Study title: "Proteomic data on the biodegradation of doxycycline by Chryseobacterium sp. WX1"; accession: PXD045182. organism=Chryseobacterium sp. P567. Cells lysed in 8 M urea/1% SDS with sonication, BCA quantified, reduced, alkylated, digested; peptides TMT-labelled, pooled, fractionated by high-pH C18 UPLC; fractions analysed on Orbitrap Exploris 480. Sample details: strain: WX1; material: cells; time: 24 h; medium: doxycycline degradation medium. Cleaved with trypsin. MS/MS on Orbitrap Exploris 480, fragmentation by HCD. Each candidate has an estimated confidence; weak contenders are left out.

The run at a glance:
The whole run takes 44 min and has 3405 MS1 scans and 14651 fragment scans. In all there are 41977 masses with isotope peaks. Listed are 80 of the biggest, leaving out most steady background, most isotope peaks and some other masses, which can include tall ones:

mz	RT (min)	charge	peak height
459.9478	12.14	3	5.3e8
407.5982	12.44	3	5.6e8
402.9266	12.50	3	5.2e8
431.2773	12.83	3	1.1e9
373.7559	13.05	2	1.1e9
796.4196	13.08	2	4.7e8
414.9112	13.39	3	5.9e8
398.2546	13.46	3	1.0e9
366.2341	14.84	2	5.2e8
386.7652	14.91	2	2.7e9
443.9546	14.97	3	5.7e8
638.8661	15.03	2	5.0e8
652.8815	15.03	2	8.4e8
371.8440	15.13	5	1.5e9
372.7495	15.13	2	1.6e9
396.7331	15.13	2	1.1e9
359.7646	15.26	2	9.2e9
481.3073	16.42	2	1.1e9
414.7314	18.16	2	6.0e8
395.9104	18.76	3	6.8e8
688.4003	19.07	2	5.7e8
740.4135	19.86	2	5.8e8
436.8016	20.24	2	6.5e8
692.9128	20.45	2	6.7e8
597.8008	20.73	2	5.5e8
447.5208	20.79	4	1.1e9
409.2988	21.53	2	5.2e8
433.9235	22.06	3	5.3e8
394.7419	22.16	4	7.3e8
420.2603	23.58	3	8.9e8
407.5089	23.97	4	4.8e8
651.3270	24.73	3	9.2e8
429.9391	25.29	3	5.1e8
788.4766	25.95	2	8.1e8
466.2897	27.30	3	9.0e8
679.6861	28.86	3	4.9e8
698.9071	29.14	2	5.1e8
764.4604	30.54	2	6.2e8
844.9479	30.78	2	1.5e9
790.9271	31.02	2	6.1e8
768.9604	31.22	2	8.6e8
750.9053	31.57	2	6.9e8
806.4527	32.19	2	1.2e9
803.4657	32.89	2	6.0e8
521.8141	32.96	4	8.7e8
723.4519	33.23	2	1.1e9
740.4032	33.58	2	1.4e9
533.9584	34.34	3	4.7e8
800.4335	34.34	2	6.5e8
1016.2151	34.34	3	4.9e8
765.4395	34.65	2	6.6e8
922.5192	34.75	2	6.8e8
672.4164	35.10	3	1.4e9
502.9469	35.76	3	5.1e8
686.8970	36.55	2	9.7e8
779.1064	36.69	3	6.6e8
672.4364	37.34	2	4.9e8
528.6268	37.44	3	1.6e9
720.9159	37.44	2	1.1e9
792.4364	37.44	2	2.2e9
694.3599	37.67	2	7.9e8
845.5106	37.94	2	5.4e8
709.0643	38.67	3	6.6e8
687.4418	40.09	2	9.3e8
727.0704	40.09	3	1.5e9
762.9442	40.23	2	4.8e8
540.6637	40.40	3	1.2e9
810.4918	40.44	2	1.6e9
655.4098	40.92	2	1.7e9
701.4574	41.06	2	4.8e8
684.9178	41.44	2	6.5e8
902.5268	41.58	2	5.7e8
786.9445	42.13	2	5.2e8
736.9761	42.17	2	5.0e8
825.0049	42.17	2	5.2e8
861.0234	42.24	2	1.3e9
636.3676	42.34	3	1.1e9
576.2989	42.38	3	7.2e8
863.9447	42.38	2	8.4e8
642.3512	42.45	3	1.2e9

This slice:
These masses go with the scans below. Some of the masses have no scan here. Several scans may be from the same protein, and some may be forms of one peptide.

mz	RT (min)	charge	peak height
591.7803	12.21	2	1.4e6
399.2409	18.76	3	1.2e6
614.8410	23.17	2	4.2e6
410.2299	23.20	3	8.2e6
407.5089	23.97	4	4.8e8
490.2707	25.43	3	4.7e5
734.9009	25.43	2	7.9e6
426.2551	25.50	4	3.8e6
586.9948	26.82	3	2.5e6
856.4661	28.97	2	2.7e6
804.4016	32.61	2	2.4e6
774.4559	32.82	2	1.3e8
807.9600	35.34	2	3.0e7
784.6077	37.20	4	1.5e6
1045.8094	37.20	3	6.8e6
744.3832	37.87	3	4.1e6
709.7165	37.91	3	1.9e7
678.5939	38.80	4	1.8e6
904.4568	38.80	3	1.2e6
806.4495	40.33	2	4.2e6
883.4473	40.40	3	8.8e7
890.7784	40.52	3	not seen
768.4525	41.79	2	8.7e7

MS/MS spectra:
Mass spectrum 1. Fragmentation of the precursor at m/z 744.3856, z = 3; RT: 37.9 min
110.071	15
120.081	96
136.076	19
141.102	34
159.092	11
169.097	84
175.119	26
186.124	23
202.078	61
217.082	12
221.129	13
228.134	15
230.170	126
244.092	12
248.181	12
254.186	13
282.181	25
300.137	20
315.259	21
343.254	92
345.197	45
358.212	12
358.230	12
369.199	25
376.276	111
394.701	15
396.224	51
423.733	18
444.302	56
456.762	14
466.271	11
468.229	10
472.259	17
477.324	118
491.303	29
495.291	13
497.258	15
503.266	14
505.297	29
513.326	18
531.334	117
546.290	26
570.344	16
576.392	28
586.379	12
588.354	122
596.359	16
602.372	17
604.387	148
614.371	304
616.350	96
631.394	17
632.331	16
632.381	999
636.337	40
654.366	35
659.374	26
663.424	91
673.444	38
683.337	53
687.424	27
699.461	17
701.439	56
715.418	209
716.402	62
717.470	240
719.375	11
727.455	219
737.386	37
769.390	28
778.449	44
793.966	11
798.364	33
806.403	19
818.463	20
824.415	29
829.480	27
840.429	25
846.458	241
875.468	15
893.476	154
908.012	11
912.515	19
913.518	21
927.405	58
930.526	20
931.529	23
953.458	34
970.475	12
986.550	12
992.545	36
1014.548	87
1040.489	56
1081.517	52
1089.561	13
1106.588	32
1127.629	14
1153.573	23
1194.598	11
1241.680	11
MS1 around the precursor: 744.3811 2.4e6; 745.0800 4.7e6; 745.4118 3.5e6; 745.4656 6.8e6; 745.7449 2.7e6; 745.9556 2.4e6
Likeliest peptide: (tmt)-QGMLGITFANEADYDK(tmt) - 0.90
From: Aconitate hydratase A (AOB46_09485, A0A0N0ZYA3, Chryseobacterium indologenes)
Marked peaks:
- imm. F, 120.08
- imm. Y, 136.08
- tag ion, 230.17
- b1, 358.23
- y1, 376.28
- y2, 491.30
- b3, 546.29
- y3, 654.37
- b4, 659.37
- b5, 716.40
- y4, 769.39
- b6, 829.48
- y5, 840.43
- b7-18, 912.52
- b7-18 iso1, 913.52
- b7, 930.53

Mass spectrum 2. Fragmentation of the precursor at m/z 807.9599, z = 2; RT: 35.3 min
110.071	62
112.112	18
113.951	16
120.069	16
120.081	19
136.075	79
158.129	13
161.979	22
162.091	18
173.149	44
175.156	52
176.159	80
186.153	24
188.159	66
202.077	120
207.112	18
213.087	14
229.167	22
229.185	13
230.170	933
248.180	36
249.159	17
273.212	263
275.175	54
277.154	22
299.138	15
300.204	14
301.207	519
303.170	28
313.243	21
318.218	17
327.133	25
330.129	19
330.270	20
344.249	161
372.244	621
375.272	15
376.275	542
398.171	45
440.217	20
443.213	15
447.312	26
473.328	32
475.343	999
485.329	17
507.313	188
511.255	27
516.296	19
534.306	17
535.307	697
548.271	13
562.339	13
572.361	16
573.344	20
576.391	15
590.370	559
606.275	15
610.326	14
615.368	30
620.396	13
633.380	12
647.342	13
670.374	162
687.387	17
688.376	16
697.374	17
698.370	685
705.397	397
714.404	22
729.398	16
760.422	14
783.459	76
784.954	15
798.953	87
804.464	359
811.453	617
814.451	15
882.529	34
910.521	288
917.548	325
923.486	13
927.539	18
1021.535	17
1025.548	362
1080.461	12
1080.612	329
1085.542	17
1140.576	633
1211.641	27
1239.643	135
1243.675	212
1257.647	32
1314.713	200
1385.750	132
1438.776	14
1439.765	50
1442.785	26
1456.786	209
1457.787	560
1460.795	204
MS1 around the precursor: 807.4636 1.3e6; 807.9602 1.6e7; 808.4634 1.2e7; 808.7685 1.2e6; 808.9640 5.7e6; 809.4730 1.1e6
Likeliest peptide: (tmt)-AAYYLVDDVK(tmt) - 0.99
From: Carboxypeptidase regulatory-like domain-containing protein (EU348_17620, A0A411DRC8, Chryseobacterium indologenes)
Marked peaks:
- imm. Y, 136.08
- tag ion, 230.17
- int. YL-28, 249.16
- a1, 273.21
- int. YL, 277.15
- int. YY-28, 299.14
- b1, 301.21
- int. YY, 327.13
- int. VDD, 330.13
- a2, 344.25
- b2, 372.24
- y1, 376.28
- int. AYY, 398.17
- int. YYL, 440.22
- int. LVDD, 443.21
- y2, 475.34
- a3, 507.31
- int. AYYL, 511.26
- b3, 535.31
- y3-18, 572.36
- y3-17, 573.34
- y3, 590.37
- a4, 670.37
- y4-18, 687.39
- y4-17, 688.38
- b4, 698.37
- y4, 705.40
- a5, 783.46
- p-18^2+, 798.95
- y5, 804.46
- b5, 811.45
- a6, 882.53
- b6, 910.52
- y6, 917.55
- b7, 1025.55
- y7, 1080.61
- b8, 1140.58
- a9, 1211.64
- b9, 1239.64
- y8, 1243.68
- y9, 1314.71

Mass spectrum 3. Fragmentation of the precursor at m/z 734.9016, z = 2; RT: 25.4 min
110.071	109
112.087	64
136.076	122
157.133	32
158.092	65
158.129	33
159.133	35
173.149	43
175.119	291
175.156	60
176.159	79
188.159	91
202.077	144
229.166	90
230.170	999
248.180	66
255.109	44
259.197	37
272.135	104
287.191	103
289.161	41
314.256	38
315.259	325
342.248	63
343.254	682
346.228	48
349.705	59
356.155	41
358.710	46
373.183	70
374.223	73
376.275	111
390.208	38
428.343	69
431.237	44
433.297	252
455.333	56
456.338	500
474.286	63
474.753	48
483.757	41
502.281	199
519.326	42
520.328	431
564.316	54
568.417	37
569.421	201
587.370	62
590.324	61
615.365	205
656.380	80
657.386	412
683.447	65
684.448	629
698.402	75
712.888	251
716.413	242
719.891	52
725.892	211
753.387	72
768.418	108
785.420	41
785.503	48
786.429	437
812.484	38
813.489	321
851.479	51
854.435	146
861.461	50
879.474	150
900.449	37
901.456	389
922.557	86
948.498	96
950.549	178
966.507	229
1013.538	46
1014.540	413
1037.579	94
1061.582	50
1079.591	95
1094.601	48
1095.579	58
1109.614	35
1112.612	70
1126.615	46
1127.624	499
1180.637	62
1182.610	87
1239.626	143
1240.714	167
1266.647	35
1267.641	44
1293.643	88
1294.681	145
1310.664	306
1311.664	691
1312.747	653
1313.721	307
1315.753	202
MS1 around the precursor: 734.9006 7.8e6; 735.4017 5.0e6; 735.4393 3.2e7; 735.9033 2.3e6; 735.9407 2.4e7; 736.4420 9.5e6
Likeliest peptide: (tmt)-GSQLTYSLTNR - 0.99
From: Carboxypeptidase regulatory-like domain-containing protein (EU348_17620, A0A411DRC8, Chryseobacterium indologenes)
Marked peaks:
- imm. R-17, 112.09
- imm. Y, 136.08
- y1-17, 158.09
- y1, 175.12
- tag ion, 230.17
- a1, 259.20
- y2-17, 272.14
- b1, 287.19
- y2, 289.16
- a2, 346.23
- y3-17, 373.18
- b2, 374.22
- y3, 390.21
- a3, 474.29
- b3, 502.28
- a4, 587.37
- y5, 590.32
- b4, 615.37
- b5-18, 698.40
- b5, 716.41
- p-18^2+, 725.89
- y6, 753.39
- a6, 851.48
- y7, 854.44
- b6-18, 861.46
- b6, 879.47
- b7-18, 948.50
- b7, 966.51
- b8-18, 1061.58
- b8, 1079.59
- y9, 1095.58
- b9, 1180.64
- y10, 1182.61
- b10, 1294.68

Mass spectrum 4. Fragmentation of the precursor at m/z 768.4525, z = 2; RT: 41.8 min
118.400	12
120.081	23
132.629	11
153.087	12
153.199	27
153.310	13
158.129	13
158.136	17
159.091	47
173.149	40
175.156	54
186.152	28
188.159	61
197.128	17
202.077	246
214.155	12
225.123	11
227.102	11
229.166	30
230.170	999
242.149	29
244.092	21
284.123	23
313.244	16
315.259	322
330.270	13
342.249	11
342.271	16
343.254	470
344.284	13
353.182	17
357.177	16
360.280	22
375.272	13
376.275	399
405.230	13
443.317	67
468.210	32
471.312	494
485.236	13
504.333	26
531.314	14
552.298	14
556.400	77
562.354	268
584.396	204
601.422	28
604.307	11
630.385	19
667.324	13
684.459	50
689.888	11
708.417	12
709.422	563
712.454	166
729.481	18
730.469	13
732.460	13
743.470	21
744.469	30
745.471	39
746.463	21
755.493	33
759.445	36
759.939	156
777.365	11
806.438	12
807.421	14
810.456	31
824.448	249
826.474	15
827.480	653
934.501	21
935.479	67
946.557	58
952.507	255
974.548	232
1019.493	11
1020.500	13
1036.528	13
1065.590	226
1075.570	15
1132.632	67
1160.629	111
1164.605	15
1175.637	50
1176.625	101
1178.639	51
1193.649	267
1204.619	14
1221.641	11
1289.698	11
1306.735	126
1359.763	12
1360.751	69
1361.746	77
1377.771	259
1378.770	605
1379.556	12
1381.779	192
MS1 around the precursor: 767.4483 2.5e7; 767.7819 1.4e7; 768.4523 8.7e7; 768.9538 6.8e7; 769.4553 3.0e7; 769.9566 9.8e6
Likeliest peptide: (tmt)-IQLQDFWK(tmt) - 0.99
From: Carboxypeptidase regulatory-like domain-containing protein (EU348_17620, A0A411DRC8, Chryseobacterium indologenes)
Marked peaks:
- imm. F, 120.08
- imm. W, 159.09
- int. QL-28, 214.16
- tag ion, 230.17
- int. QL, 242.15
- int. QD, 244.09
- a1, 315.26
- b1, 343.25
- int. LQD, 357.18
- y1, 376.28
- a2, 443.32
- b2, 471.31
- int. QLQD, 485.24
- a3, 556.40
- y2, 562.35
- b3, 584.40
- a4, 684.46
- y3, 709.42
- b4, 712.45
- p-18^2+, 759.45
- p-17^2+, 759.94
- y4-18, 806.44
- y4-17, 807.42
- b5-17, 810.46
- y4, 824.45
- b5, 827.48
- y5-18, 934.50
- y5-17, 935.48
- a6, 946.56
- y5, 952.51
- b6, 974.55
- y6, 1065.59
- a7, 1132.63
- b7, 1160.63
- y7-18, 1175.64
- y7-17, 1176.63
- y7, 1193.65

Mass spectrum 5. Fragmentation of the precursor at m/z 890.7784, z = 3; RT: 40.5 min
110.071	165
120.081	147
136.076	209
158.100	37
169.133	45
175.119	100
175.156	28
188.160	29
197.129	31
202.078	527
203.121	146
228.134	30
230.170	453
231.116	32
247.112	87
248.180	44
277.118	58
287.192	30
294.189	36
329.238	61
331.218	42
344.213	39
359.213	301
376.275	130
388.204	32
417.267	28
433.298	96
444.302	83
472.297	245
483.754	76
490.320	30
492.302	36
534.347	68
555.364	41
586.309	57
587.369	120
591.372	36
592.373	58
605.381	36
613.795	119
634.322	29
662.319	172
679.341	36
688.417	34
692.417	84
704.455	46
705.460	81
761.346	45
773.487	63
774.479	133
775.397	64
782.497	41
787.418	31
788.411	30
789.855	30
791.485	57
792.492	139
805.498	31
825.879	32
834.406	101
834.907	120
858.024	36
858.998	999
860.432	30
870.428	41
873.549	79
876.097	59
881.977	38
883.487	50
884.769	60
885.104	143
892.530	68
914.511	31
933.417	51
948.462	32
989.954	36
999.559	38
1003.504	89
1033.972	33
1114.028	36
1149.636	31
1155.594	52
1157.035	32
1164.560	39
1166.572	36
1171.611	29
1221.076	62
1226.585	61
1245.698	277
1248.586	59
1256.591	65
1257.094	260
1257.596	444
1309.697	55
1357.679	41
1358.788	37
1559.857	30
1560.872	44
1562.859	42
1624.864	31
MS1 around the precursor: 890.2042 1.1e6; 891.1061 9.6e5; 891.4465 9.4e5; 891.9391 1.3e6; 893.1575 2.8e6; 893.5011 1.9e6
Likeliest peptide: (tmt)-GGTGC(cam)IVEYFGEGAESLSATGK(tmt) and a sodium ion in place of a proton (+21.982 Da), position not fixed by the fragments - 0.90
From: Aconitate hydratase A (AOB46_09485, A0A0N0ZYA3, Chryseobacterium indologenes)
Marked peaks:
- imm. F, 120.08
- imm. Y, 136.08
- tag ion, 230.17
- b1, 287.19
- y4-18^2+, 294.19
- b2, 344.21
- y1, 376.28
- a3, 417.27
- y2, 433.30
- y3, 534.35
- y4-18, 587.37
- y4, 605.38
- a5, 634.32
- b5, 662.32
- y12^2+, 679.34
- y5, 692.42
- b6, 775.40
- y6, 805.50
- y14^2+, 834.41
- y14^2+ iso1, 834.91
- p-18^3+, 884.77
- p-17^3+, 885.10
- y7, 892.53
- y16^2+, 948.46
- b8, 1003.50
- y10, 1149.64
- b9, 1166.57
- y12, 1357.68

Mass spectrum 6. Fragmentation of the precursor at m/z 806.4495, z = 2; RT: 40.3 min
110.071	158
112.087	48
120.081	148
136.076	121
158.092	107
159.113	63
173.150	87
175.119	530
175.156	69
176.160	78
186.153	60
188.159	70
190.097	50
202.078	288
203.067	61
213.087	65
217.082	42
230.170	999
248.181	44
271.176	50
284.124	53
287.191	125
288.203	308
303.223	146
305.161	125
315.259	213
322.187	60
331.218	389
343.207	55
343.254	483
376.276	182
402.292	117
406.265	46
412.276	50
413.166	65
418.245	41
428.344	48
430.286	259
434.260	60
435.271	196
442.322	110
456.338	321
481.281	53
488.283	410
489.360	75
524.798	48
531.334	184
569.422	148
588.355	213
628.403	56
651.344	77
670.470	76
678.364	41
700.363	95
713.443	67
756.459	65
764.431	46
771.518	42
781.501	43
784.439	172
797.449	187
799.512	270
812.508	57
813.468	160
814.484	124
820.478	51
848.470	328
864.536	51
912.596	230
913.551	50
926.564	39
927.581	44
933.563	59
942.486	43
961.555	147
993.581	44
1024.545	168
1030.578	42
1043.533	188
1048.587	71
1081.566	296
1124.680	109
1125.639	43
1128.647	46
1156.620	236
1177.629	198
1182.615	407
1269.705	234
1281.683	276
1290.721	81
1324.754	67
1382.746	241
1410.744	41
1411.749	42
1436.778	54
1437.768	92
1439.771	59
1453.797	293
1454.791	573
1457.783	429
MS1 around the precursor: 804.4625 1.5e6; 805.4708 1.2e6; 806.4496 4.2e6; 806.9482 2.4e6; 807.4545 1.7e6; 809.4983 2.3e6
Likeliest peptide: (tmt)-TVTGPYISELFR - 0.99
From: Kinase (EU348_05420, A0A411DJW4, Chryseobacterium indologenes)
Marked peaks:
- imm. R-17, 112.09
- imm. F, 120.08
- imm. Y, 136.08
- y1-17, 158.09
- y1, 175.12
- tag ion, 230.17
- a1, 303.22
- y2-17, 305.16
- y2, 322.19
- b1, 331.22
- a2, 402.29
- b2-18, 412.28
- y3-17, 418.25
- b2, 430.29
- y3, 435.27
- b3, 531.33
- b4, 588.36
- y5, 651.34
- y6, 764.43
- p-18^2+, 797.45
- a6, 820.48
- b6, 848.47
- a7, 933.56
- b7, 961.56
- y8, 1024.55
- b8-18, 1030.58
- b8, 1048.59
- y9, 1081.57
- b9, 1177.63
- y10, 1182.62
- y11, 1281.68
- b10, 1290.72

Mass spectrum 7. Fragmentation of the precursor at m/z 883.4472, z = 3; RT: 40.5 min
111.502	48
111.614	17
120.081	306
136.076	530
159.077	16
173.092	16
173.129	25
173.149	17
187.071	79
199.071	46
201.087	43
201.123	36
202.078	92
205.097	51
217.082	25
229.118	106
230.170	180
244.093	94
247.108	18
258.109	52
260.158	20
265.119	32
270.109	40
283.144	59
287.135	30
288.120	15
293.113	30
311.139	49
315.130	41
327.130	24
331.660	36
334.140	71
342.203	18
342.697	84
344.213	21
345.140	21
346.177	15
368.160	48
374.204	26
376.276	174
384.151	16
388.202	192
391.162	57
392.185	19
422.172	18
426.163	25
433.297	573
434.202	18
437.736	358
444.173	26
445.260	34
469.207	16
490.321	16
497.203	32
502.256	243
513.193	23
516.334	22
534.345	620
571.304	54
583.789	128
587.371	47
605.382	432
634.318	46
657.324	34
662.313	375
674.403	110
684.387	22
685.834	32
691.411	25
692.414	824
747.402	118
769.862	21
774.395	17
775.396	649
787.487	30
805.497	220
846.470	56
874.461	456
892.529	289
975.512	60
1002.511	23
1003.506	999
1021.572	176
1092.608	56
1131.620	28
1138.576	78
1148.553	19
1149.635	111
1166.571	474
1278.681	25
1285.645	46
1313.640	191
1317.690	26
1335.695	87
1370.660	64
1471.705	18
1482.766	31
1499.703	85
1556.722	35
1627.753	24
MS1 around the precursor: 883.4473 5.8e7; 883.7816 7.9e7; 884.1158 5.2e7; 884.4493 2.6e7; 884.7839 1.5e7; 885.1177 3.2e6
Compared with scan 5, the neutral mass is about 21.99 Da lighter. Shared peaks include that scan's y1, y2, y3, y4, y5, y6, y7 and y10. Moved by the same mass: that scan's y12 to 1335.70.
Likeliest peptide: (tmt)-GGTGC(cam)IVEYFGEGAESLSATGK(tmt) - 0.99
From: Aconitate hydratase A (AOB46_09485, A0A0N0ZYA3, Chryseobacterium indologenes)
Marked peaks:
- imm. F, 120.08
- imm. Y, 136.08
- int. GT, 159.08
- int. AT, 173.09
- int. SL-28, 173.13
- int. GE, 187.07
- int. ES-18, 199.07
- int. AE, 201.09
- int. SL, 201.12
- int. FG, 205.10
- int. ES, 217.08
- int. VE, 229.12
- tag ion, 230.17
- int. GEG, 244.09
- int. EGA, 258.11
- int. EY-28, 265.12
- int. AES-18, 270.11
- int. YF-28, 283.14
- int. AES, 288.12
- int. EY, 293.11
- int. YF, 311.14
- int. GEGA, 315.13
- int. FGE, 334.14
- int. IVE, 342.20
- b2, 344.21
- int. GAES, 345.14
- int. YFG, 368.16
- y1, 376.28
- int. FGEG, 391.16
- y2, 433.30
- b3, 445.26
- int. EYFG, 497.20
- y3-18, 516.33
- y3, 534.35
- y4-18, 587.37
- y4, 605.38
- a5, 634.32
- b5, 662.31
- y5-18, 674.40
- y5, 692.41
- a6, 747.40
- b6, 775.40
- y6-18, 787.49
- y6, 805.50
- a7, 846.47
- b7, 874.46
- y7, 892.53
- a8, 975.51
- b8, 1003.51
- y8, 1021.57
- y9, 1092.61
- y10-18, 1131.62
- a9, 1138.58
- b9-18, 1148.55
- y10, 1149.64
- b9, 1166.57
- y11, 1278.68
- a10, 1285.65
- b10, 1313.64
- y12-18, 1317.69
- y12, 1335.70
- b11, 1370.66
- a12, 1471.71
- y13, 1482.77
- b12, 1499.70
- b13, 1556.72
- b14, 1627.75

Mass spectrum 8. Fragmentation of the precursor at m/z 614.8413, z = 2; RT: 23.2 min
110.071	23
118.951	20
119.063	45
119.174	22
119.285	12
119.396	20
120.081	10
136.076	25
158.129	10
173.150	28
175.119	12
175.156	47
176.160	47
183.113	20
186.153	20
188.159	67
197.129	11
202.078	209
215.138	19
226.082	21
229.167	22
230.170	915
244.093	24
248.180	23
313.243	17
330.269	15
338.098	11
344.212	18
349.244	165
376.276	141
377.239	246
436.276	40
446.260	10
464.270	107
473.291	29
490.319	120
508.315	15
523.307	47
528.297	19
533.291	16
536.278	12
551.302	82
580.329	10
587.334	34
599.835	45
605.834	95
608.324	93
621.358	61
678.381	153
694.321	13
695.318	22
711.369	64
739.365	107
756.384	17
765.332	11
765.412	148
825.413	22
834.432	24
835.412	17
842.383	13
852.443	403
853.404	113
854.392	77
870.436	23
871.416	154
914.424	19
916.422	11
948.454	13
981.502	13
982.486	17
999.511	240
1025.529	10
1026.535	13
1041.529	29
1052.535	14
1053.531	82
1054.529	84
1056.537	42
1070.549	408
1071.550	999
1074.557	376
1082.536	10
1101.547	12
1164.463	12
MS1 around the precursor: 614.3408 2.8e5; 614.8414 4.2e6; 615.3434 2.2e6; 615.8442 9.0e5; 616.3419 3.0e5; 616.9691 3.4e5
Likeliest peptide: (tmt)-FSSGMNK(tmt) - 0.99
From: Carboxypeptidase regulatory-like domain-containing protein (EU348_17620, A0A411DRC8, Chryseobacterium indologenes)
Marked peaks:
- imm. F, 120.08
- tag ion, 230.17
- a1, 349.24
- y1, 376.28
- b1, 377.24
- a2, 436.28
- b2-18, 446.26
- b2, 464.27
- y2-17, 473.29
- y2, 490.32
- a3, 523.31
- b3-18, 533.29
- b3, 551.30
- a4, 580.33
- p-18^2+, 605.83
- b4, 608.32
- y3, 621.36
- y4, 678.38
- a5, 711.37
- b5, 739.37
- y5, 765.41
- a6, 825.41
- y6-18, 834.43
- y6, 852.44
- b6, 853.40

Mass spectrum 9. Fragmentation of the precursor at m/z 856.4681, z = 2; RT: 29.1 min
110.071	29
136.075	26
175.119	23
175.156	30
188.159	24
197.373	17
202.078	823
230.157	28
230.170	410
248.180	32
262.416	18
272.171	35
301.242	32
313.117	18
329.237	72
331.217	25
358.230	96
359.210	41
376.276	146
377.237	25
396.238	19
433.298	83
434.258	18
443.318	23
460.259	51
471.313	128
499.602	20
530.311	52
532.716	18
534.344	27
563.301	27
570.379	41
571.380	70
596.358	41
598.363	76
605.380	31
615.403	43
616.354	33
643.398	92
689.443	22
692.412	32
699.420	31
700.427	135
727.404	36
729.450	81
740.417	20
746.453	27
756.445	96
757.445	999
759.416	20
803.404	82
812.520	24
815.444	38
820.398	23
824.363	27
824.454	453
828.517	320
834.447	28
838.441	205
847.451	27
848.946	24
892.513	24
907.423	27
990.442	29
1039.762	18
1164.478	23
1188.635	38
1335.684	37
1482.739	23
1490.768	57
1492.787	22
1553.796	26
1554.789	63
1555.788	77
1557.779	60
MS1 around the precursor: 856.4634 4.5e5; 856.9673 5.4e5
Against scan 7, this peptide measures about 936.40 Da lighter. The peaks in common include scan 7's y1, y2, y3, y4, y5, y7 and y12. Moved by the same mass: that scan's b10 to 377.24 (b1 here), b11 to 434.26 (b2 here), b12 to 563.30 (b3 here).
Likeliest peptide: (tmt)-FGEGAESLSATGK(tmt) - 0.90
From: Aconitate hydratase A (AOB46_09485, A0A0N0ZYA3, Chryseobacterium indologenes)
Marked peaks:
- tag ion, 230.17
- y1, 376.28
- b1, 377.24
- y2, 433.30
- b2, 434.26
- y3, 534.34
- b3, 563.30
- y4, 605.38
- y5, 692.41
- b6, 820.40
- p-18^2+, 847.45
- y7, 892.51
- b7, 907.42
- y12, 1335.68

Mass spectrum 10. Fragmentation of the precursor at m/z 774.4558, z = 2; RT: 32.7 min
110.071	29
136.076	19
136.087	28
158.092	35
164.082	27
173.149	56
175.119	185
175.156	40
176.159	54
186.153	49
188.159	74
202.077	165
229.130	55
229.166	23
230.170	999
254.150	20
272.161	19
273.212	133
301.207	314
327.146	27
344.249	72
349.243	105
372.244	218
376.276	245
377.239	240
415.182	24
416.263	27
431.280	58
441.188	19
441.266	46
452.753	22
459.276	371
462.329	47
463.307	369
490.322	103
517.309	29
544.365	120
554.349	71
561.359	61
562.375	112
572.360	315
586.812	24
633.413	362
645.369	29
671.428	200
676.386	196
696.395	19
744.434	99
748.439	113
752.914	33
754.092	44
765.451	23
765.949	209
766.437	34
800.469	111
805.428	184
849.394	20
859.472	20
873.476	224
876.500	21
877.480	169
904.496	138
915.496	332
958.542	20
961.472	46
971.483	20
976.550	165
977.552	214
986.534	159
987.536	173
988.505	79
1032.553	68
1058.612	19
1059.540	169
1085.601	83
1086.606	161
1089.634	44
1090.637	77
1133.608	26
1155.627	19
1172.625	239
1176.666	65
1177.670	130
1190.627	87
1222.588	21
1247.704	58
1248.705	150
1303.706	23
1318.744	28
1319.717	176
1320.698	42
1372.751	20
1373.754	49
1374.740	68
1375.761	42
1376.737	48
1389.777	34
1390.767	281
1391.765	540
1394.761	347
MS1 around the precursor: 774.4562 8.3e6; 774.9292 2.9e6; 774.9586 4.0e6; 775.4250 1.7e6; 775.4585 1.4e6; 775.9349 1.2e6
Likeliest peptide: (tmt)-AASIVEDAVSK(tmt) - 0.99
From: Aconitate hydratase A (AOB46_09485, A0A0N0ZYA3, Chryseobacterium indologenes)
Marked peaks:
- tag ion, 230.17
- int. ASI-18, 254.15
- int. ASI, 272.16
- a1, 273.21
- b1, 301.21
- a2, 344.25
- b2, 372.24
- y1, 376.28
- int. VEDA, 415.18
- a3, 431.28
- b3-18, 441.27
- b3, 459.28
- y2, 463.31
- y3-18, 544.37
- b4-18, 554.35
- y3, 562.38
- b4, 572.36
- y4, 633.41
- b5, 671.43
- y5, 748.44
- p-18^2+, 765.45
- p-17^2+, 765.95
- b6, 800.47
- y6-18, 859.47
- y6, 877.48
- b7, 915.50
- y7-18, 958.54
- y7, 976.55
- b8, 986.53
- b8 iso1, 987.54
- b9, 1085.60
- y8, 1089.63
- b10, 1172.63
- y9, 1176.67
- y10, 1247.70

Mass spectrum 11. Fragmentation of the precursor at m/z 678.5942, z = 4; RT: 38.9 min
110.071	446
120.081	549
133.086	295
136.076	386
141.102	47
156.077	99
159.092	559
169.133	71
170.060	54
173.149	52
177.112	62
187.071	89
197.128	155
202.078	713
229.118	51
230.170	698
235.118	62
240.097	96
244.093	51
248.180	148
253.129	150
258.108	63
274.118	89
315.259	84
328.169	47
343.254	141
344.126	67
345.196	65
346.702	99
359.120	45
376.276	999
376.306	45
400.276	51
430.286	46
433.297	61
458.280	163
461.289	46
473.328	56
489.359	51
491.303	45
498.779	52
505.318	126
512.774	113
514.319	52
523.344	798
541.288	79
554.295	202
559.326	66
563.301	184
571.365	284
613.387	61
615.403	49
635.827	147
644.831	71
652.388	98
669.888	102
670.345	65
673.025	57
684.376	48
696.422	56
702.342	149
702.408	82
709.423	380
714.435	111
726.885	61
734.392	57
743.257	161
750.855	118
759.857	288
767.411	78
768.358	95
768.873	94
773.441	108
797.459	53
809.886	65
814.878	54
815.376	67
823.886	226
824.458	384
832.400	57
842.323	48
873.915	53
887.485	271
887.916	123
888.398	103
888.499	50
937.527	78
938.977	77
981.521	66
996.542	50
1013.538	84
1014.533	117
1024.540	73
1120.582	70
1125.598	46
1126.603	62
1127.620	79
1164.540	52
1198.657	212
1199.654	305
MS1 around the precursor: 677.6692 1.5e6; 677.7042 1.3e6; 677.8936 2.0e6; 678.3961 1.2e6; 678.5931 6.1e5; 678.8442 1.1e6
Likeliest peptide: (tmt)-DIIMANHTYN(deam)DQQIDWFK(tmt) - 0.98
From: Aconitate hydratase A (AOB46_09485, A0A0N0ZYA3, Chryseobacterium indologenes)
Marked peaks:
- imm. H, 110.07
- imm. F, 120.08
- imm. Y, 136.08
- imm. W, 159.09
- int. ID, 229.12
- tag ion, 230.17
- int. DQ, 244.09
- b1, 345.20
- y3-17^2+, 346.70
- int. N(deam)DQ, 359.12
- y1, 376.28
- a2, 430.29
- b2, 458.28
- b7^2+, 512.77
- y2, 523.34
- b8-18^2+, 554.30
- b8^2+, 563.30
- b3, 571.37
- b9-18^2+, 635.83
- b9^2+, 644.83
- b10^2+, 702.34
- b4, 702.41
- y3, 709.42
- b11-18^2+, 750.86
- b11^2+, 759.86
- b5, 773.44
- b12-18^2+, 814.88
- b12-17^2+, 815.38
- b12^2+, 823.89
- y4, 824.46
- b6, 887.49
- b13^2+, 887.92
- y5, 937.53
- a7, 996.54
- b7, 1024.54
- b8, 1125.60
- b8 iso1, 1126.60

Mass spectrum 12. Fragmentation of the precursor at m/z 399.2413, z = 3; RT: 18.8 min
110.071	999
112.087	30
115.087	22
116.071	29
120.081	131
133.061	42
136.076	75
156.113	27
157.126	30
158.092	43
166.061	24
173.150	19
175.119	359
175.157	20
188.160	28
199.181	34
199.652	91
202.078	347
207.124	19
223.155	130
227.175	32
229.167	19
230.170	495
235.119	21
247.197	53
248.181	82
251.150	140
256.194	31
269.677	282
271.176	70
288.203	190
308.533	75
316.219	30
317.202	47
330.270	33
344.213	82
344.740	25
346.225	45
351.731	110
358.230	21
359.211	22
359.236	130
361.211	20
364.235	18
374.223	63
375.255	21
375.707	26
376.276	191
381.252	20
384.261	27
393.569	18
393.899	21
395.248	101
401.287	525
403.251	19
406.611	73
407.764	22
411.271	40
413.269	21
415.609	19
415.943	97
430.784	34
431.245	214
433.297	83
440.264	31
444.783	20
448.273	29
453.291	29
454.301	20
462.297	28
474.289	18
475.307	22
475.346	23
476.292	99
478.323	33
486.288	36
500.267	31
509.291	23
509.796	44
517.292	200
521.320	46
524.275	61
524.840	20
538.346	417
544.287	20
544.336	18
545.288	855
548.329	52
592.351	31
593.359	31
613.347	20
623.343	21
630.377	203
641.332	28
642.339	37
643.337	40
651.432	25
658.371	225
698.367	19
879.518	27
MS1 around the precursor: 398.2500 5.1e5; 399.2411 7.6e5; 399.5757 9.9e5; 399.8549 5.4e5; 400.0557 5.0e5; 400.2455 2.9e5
Likeliest peptide: (tmt)-SGGNIHILR - 0.99
From: DUF4407 domain-containing protein (AOB46_19540, A0A0N0IUF1, Chryseobacterium indologenes)
Marked peaks:
- imm. H, 110.07
- imm. R-17, 112.09
- y1-17, 158.09
- y1, 175.12
- int. IL-28, 199.18
- int. IH-28, 223.16
- int. IL, 227.18
- tag ion, 230.17
- int. IH, 251.15
- y4^2+, 269.68
- y2-17, 271.18
- y2, 288.20
- b1, 317.20
- a2, 346.23
- int. IHI, 364.24
- b2, 374.22
- y3-17, 384.26
- p-17^3+, 393.57
- p-17^3+ iso1, 393.90
- y3, 401.29
- a3, 403.25
- b3, 431.25
- y8^2+, 440.26
- a4, 517.29
- y4-17, 521.32
- y4, 538.35
- b4, 545.29
- a5, 630.38
- y5, 651.43
- b5, 658.37
- y8, 879.52

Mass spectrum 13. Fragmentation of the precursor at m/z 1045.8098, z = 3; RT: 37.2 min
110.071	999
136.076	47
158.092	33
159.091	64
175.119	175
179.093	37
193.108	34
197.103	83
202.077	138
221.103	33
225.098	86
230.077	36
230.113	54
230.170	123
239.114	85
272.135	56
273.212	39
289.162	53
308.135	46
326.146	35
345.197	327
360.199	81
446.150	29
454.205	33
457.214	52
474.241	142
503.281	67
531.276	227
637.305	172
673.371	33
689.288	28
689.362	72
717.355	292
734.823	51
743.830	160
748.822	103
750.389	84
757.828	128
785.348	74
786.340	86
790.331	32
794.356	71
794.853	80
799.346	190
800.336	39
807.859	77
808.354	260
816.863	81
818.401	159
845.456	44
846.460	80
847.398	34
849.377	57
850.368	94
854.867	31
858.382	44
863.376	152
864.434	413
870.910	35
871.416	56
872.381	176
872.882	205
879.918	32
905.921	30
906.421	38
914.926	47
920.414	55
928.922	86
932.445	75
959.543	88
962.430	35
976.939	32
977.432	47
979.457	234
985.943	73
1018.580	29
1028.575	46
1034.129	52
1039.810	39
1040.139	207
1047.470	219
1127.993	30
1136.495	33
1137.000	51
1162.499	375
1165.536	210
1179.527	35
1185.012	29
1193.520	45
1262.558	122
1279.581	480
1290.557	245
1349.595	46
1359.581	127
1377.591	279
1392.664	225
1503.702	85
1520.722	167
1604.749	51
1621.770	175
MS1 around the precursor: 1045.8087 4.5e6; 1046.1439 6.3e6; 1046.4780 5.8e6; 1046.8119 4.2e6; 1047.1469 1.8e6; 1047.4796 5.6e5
Likeliest peptide: (tmt)-DWWTNDDQSHTQINWDNLYNANR - 0.99
From: Carboxypeptidase regulatory-like domain-containing protein (EU348_17620, A0A411DRC8, Chryseobacterium indologenes)
Marked peaks:
- imm. H, 110.07
- imm. Y, 136.08
- y1-17, 158.09
- imm. W, 159.09
- y1, 175.12
- int. SH-28, 197.10
- int. HT-18, 221.10
- int. SH, 225.10
- int. ND, 230.08
- int. TQ, 230.11
- tag ion, 230.17
- int. HT, 239.11
- y2-17, 272.14
- y2, 289.16
- int. SHT-18, 308.14
- int. SHT, 326.15
- b1, 345.20
- y3, 360.20
- int. TNDD, 446.15
- int. QSHT, 454.21
- y4-17, 457.21
- y4, 474.24
- a2, 503.28
- b2, 531.28
- y5, 637.31
- a3, 689.36
- b3, 717.36
- b10-18^2+, 748.82
- y6, 750.39
- b10^2+, 757.83
- b11-18^2+, 799.35
- b11^2+, 808.35
- b4, 818.40
- y7-17, 847.40
- b12-18^2+, 863.38
- y7, 864.43
- y14-18^2+, 870.91
- y14-18^2+ iso1, 871.42
- b12^2+, 872.38
- b12^2+ iso1, 872.88
- y14^2+, 879.92
- y15-17^2+, 914.93
- b13-17^2+, 920.41
- b13^2+, 928.92
- b5, 932.45
- y8-17, 962.43
- b14-18^2+, 976.94
- b14-17^2+, 977.43
- y8, 979.46
- b14^2+, 985.94
- p-18^3+, 1039.81
- p-17^3+, 1040.14
- b6, 1047.47
- b16-17^2+, 1127.99
- b16^2+, 1136.50
- b16^2+ iso1, 1137.00
- b7, 1162.50
- y9, 1165.54
- b17-17^2+, 1185.01
- b17^2+, 1193.52
- y10-17, 1262.56
- y10, 1279.58
- b8, 1290.56
- a9, 1349.60
- b9-18, 1359.58
- b9, 1377.59
- y11, 1392.66
- y12-17, 1503.70
- y12, 1520.72
- y13-17, 1604.75
- y13, 1621.77

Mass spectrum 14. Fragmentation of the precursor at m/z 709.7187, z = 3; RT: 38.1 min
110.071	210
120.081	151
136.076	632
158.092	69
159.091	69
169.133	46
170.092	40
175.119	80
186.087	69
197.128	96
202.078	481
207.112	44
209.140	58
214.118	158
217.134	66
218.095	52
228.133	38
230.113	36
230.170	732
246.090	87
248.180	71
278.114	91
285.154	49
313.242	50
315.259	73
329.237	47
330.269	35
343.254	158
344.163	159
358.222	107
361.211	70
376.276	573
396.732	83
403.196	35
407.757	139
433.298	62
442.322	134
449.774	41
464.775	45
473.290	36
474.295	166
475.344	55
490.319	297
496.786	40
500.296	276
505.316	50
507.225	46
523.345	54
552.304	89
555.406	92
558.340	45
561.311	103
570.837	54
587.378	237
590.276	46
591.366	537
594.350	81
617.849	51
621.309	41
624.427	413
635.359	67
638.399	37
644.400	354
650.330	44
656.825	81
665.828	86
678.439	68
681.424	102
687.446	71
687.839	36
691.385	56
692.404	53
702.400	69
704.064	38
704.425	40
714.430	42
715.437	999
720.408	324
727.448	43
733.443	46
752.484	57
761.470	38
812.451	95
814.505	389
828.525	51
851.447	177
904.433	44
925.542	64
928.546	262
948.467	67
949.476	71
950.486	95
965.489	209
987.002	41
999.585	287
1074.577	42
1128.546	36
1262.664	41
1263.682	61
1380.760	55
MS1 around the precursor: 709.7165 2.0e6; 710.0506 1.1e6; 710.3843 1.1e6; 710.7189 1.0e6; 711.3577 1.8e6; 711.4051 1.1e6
Likeliest peptide: (tmt)-MLIGAVNAYNMETNK(tmt) - 0.99
From: Aconitate hydratase A (AOB46_09485, A0A0N0ZYA3, Chryseobacterium indologenes)
Marked peaks:
- imm. Y, 136.08
- int. NA-28, 158.09
- int. NA, 186.09
- int. VN, 214.12
- int. NM-28, 218.10
- int. GAV, 228.13
- tag ion, 230.17
- int. NM, 246.09
- int. YN, 278.11
- int. AVN, 285.15
- b1, 361.21
- y1, 376.28
- y2-17, 473.29
- b2, 474.30
- y2, 490.32
- b3, 587.38
- y3, 591.37
- b4, 644.40
- a5, 687.45
- y4-18, 702.40
- b5, 715.44
- y4, 720.41
- b6, 814.51
- y5, 851.45
- b7, 928.55
- y6-17, 948.47
- y6-17 iso1, 949.48
- y6, 965.49
- b8, 999.59
- y7, 1128.55

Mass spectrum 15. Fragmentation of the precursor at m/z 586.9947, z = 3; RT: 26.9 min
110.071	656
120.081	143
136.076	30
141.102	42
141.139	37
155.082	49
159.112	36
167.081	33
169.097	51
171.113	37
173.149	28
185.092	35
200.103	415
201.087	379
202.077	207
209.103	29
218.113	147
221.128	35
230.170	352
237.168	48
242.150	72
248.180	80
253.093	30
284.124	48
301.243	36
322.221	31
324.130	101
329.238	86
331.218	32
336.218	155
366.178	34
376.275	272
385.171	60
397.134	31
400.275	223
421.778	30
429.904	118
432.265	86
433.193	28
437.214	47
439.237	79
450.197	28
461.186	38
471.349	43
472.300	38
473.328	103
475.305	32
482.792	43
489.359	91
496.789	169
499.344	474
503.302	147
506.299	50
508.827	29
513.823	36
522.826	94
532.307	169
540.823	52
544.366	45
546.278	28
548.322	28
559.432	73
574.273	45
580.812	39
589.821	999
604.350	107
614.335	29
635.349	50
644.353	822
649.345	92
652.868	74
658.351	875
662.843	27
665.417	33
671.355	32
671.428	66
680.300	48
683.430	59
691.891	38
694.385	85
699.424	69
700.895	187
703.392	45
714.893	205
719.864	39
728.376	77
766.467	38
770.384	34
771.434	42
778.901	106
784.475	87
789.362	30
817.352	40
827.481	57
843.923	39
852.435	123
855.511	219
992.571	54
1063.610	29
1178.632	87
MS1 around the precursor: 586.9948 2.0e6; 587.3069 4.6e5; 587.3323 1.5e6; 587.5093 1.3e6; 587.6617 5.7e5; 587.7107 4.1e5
Likeliest peptide: (tmt)-VAVPSTAHADHLIQA - 0.99
From: Aconitate hydratase A (AOB46_09485, A0A0N0ZYA3, Chryseobacterium indologenes)
Marked peaks:
- imm. H, 110.07
- int. PS-18, 167.08
- int. AV, 171.11
- int. PS, 185.09
- y2-18, 200.10
- y2-17, 201.09
- int. AH, 209.10
- y2, 218.11
- tag ion, 230.17
- int. IQ, 242.15
- int. DH, 253.09
- a1, 301.24
- int. HAD, 324.13
- b1, 329.24
- int. DHL, 366.18
- b2, 400.28
- int. ADHL, 437.21
- int. HADH, 461.19
- a3, 471.35
- b8^2+, 496.79
- b3, 499.34
- b9^2+, 532.31
- b10-18^2+, 580.81
- b10^2+, 589.82
- b11-18^2+, 649.35
- b11^2+, 658.35
- b5-18, 665.42
- y13-18^2+, 671.36
- b5, 683.43
- b12^2+, 714.89
- b6-18, 766.47
- b13^2+, 771.43
- b6, 784.48
- b7, 855.51
- b8, 992.57
- b9, 1063.61
- b10, 1178.63

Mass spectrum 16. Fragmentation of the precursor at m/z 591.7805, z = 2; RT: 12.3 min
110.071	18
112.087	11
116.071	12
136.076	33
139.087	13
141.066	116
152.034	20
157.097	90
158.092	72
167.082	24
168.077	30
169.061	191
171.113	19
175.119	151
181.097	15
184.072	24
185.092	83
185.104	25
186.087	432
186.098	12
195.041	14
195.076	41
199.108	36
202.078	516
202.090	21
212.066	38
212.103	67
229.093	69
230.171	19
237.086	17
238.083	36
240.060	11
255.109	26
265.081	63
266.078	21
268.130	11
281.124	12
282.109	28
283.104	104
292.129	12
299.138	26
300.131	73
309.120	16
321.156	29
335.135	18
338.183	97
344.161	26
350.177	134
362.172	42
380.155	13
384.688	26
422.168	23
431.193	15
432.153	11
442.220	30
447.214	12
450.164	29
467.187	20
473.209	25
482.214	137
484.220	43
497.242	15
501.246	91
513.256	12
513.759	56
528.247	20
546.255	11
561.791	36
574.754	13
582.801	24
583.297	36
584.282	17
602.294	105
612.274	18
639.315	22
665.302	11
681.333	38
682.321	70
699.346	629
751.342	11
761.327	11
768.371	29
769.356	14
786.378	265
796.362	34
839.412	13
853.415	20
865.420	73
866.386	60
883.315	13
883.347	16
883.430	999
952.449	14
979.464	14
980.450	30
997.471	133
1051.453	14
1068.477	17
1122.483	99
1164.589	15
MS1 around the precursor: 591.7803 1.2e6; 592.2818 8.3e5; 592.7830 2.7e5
Likeliest peptide: ANNPSPTYYR - 0.99
From: Carboxypeptidase regulatory-like domain-containing protein (EU348_17620, A0A411DRC8, Chryseobacterium indologenes)
Marked peaks:
- imm. R-17, 112.09
- imm. Y, 136.08
- int. PS-28, 157.10
- a2, 158.09
- int. PS-18, 167.08
- b2-18, 168.08
- b2-17, 169.06
- int. PT-28, 171.11
- y1, 175.12
- int. PT-18, 181.10
- int. PS, 185.09
- b2, 186.09
- int. PT, 199.11
- int. NP, 212.10
- int. NN, 229.09
- b3-17, 283.10
- b3, 300.13
- y2-17, 321.16
- y2, 338.18
- int. PTY-18, 344.16
- y5^2+, 350.18
- int. PTY, 362.17
- b4-17, 380.16
- y6-18^2+, 384.69
- y7^2+, 442.22
- b5-17, 467.19
- b5, 484.22
- y3, 501.25
- int. PSPTY, 546.26
- y4-18, 584.28
- y4, 602.29
- y5-18, 681.33
- b7, 682.32
- y5, 699.35
- y6-18, 768.37
- y6-17, 769.36
- y6, 786.38
- y7-18, 865.42
- y7, 883.43
- y8-18, 979.46
- y8-17, 980.45
- y8, 997.47

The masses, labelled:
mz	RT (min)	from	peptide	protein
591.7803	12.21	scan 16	ANNPSPTYYR	Carboxypeptidase regulatory-like domain-containing protein (A0A411DRC8)
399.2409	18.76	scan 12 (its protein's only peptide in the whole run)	(tmt)-SGGNIHILR	DUF4407 domain-containing protein (A0A0N0IUF1) (rests on one peptide)
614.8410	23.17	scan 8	(tmt)-FSSGMNK(tmt)	Carboxypeptidase regulatory-like domain-containing protein (A0A411DRC8)
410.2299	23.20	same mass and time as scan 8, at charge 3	(tmt)-FSSGMNK(tmt)	Carboxypeptidase regulatory-like domain-containing protein (A0A411DRC8)
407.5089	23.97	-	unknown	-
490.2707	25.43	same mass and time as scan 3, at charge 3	(tmt)-GSQLTYSLTNR	Carboxypeptidase regulatory-like domain-containing protein (A0A411DRC8)
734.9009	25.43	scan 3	(tmt)-GSQLTYSLTNR	Carboxypeptidase regulatory-like domain-containing protein (A0A411DRC8)
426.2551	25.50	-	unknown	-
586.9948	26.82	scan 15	(tmt)-VAVPSTAHADHLIQA	Aconitate hydratase A (A0A0N0ZYA3)
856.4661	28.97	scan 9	(tmt)-FGEGAESLSATGK(tmt)	Aconitate hydratase A (A0A0N0ZYA3)
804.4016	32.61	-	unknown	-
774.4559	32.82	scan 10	(tmt)-AASIVEDAVSK(tmt)	Aconitate hydratase A (A0A0N0ZYA3)
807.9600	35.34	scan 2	(tmt)-AAYYLVDDVK(tmt)	Carboxypeptidase regulatory-like domain-containing protein (A0A411DRC8)
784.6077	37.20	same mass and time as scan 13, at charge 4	(tmt)-DWWTNDDQSHTQINWDNLYNANR	Carboxypeptidase regulatory-like domain-containing protein (A0A411DRC8)
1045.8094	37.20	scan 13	(tmt)-DWWTNDDQSHTQINWDNLYNANR	Carboxypeptidase regulatory-like domain-containing protein (A0A411DRC8)
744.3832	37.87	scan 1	(tmt)-QGMLGITFANEADYDK(tmt)	Aconitate hydratase A (A0A0N0ZYA3)
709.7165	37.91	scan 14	(tmt)-MLIGAVNAYNMETNK(tmt)	Aconitate hydratase A (A0A0N0ZYA3)
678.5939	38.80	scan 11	(tmt)-DIIMANHTYN(deam)DQQIDWFK(tmt)	Aconitate hydratase A (A0A0N0ZYA3)
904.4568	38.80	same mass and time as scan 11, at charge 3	(tmt)-DIIMANHTYN(deam)DQQIDWFK(tmt)	Aconitate hydratase A (A0A0N0ZYA3)
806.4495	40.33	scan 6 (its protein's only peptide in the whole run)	(tmt)-TVTGPYISELFR	Kinase (A0A411DJW4) (rests on one peptide)
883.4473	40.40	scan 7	(tmt)-GGTGC(cam)IVEYFGEGAESLSATGK(tmt)	Aconitate hydratase A (A0A0N0ZYA3)
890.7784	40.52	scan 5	(tmt)-GGTGC(cam)IVEYFGEGAESLSATGK(tmt) with a sodium ion in place of a proton (+21.982 Da); the site is not settled	Aconitate hydratase A (A0A0N0ZYA3)
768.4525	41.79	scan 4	(tmt)-IQLQDFWK(tmt)	Carboxypeptidase regulatory-like domain-containing protein (A0A411DRC8)

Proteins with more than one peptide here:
- Scans 1, 5, 7, 9, 10, 11, 14 and 15: 7 peptides of Aconitate hydratase A (AOB46_09485, A0A0N0ZYA3, Chryseobacterium indologenes). These scans cover residues 86-100, 227-248, 370-380, 592-606, 677-692 and 725-742 of its 756 residues.
- Scans 2, 3, 4, 8, 13 and 16: 6 peptides of Carboxypeptidase regulatory-like domain-containing protein (EU348_17620, A0A411DRC8, Chryseobacterium indologenes). These scans cover residues 229-239, 249-255, 351-358, 386-395, 420-442 and 455-464 of its 958 residues.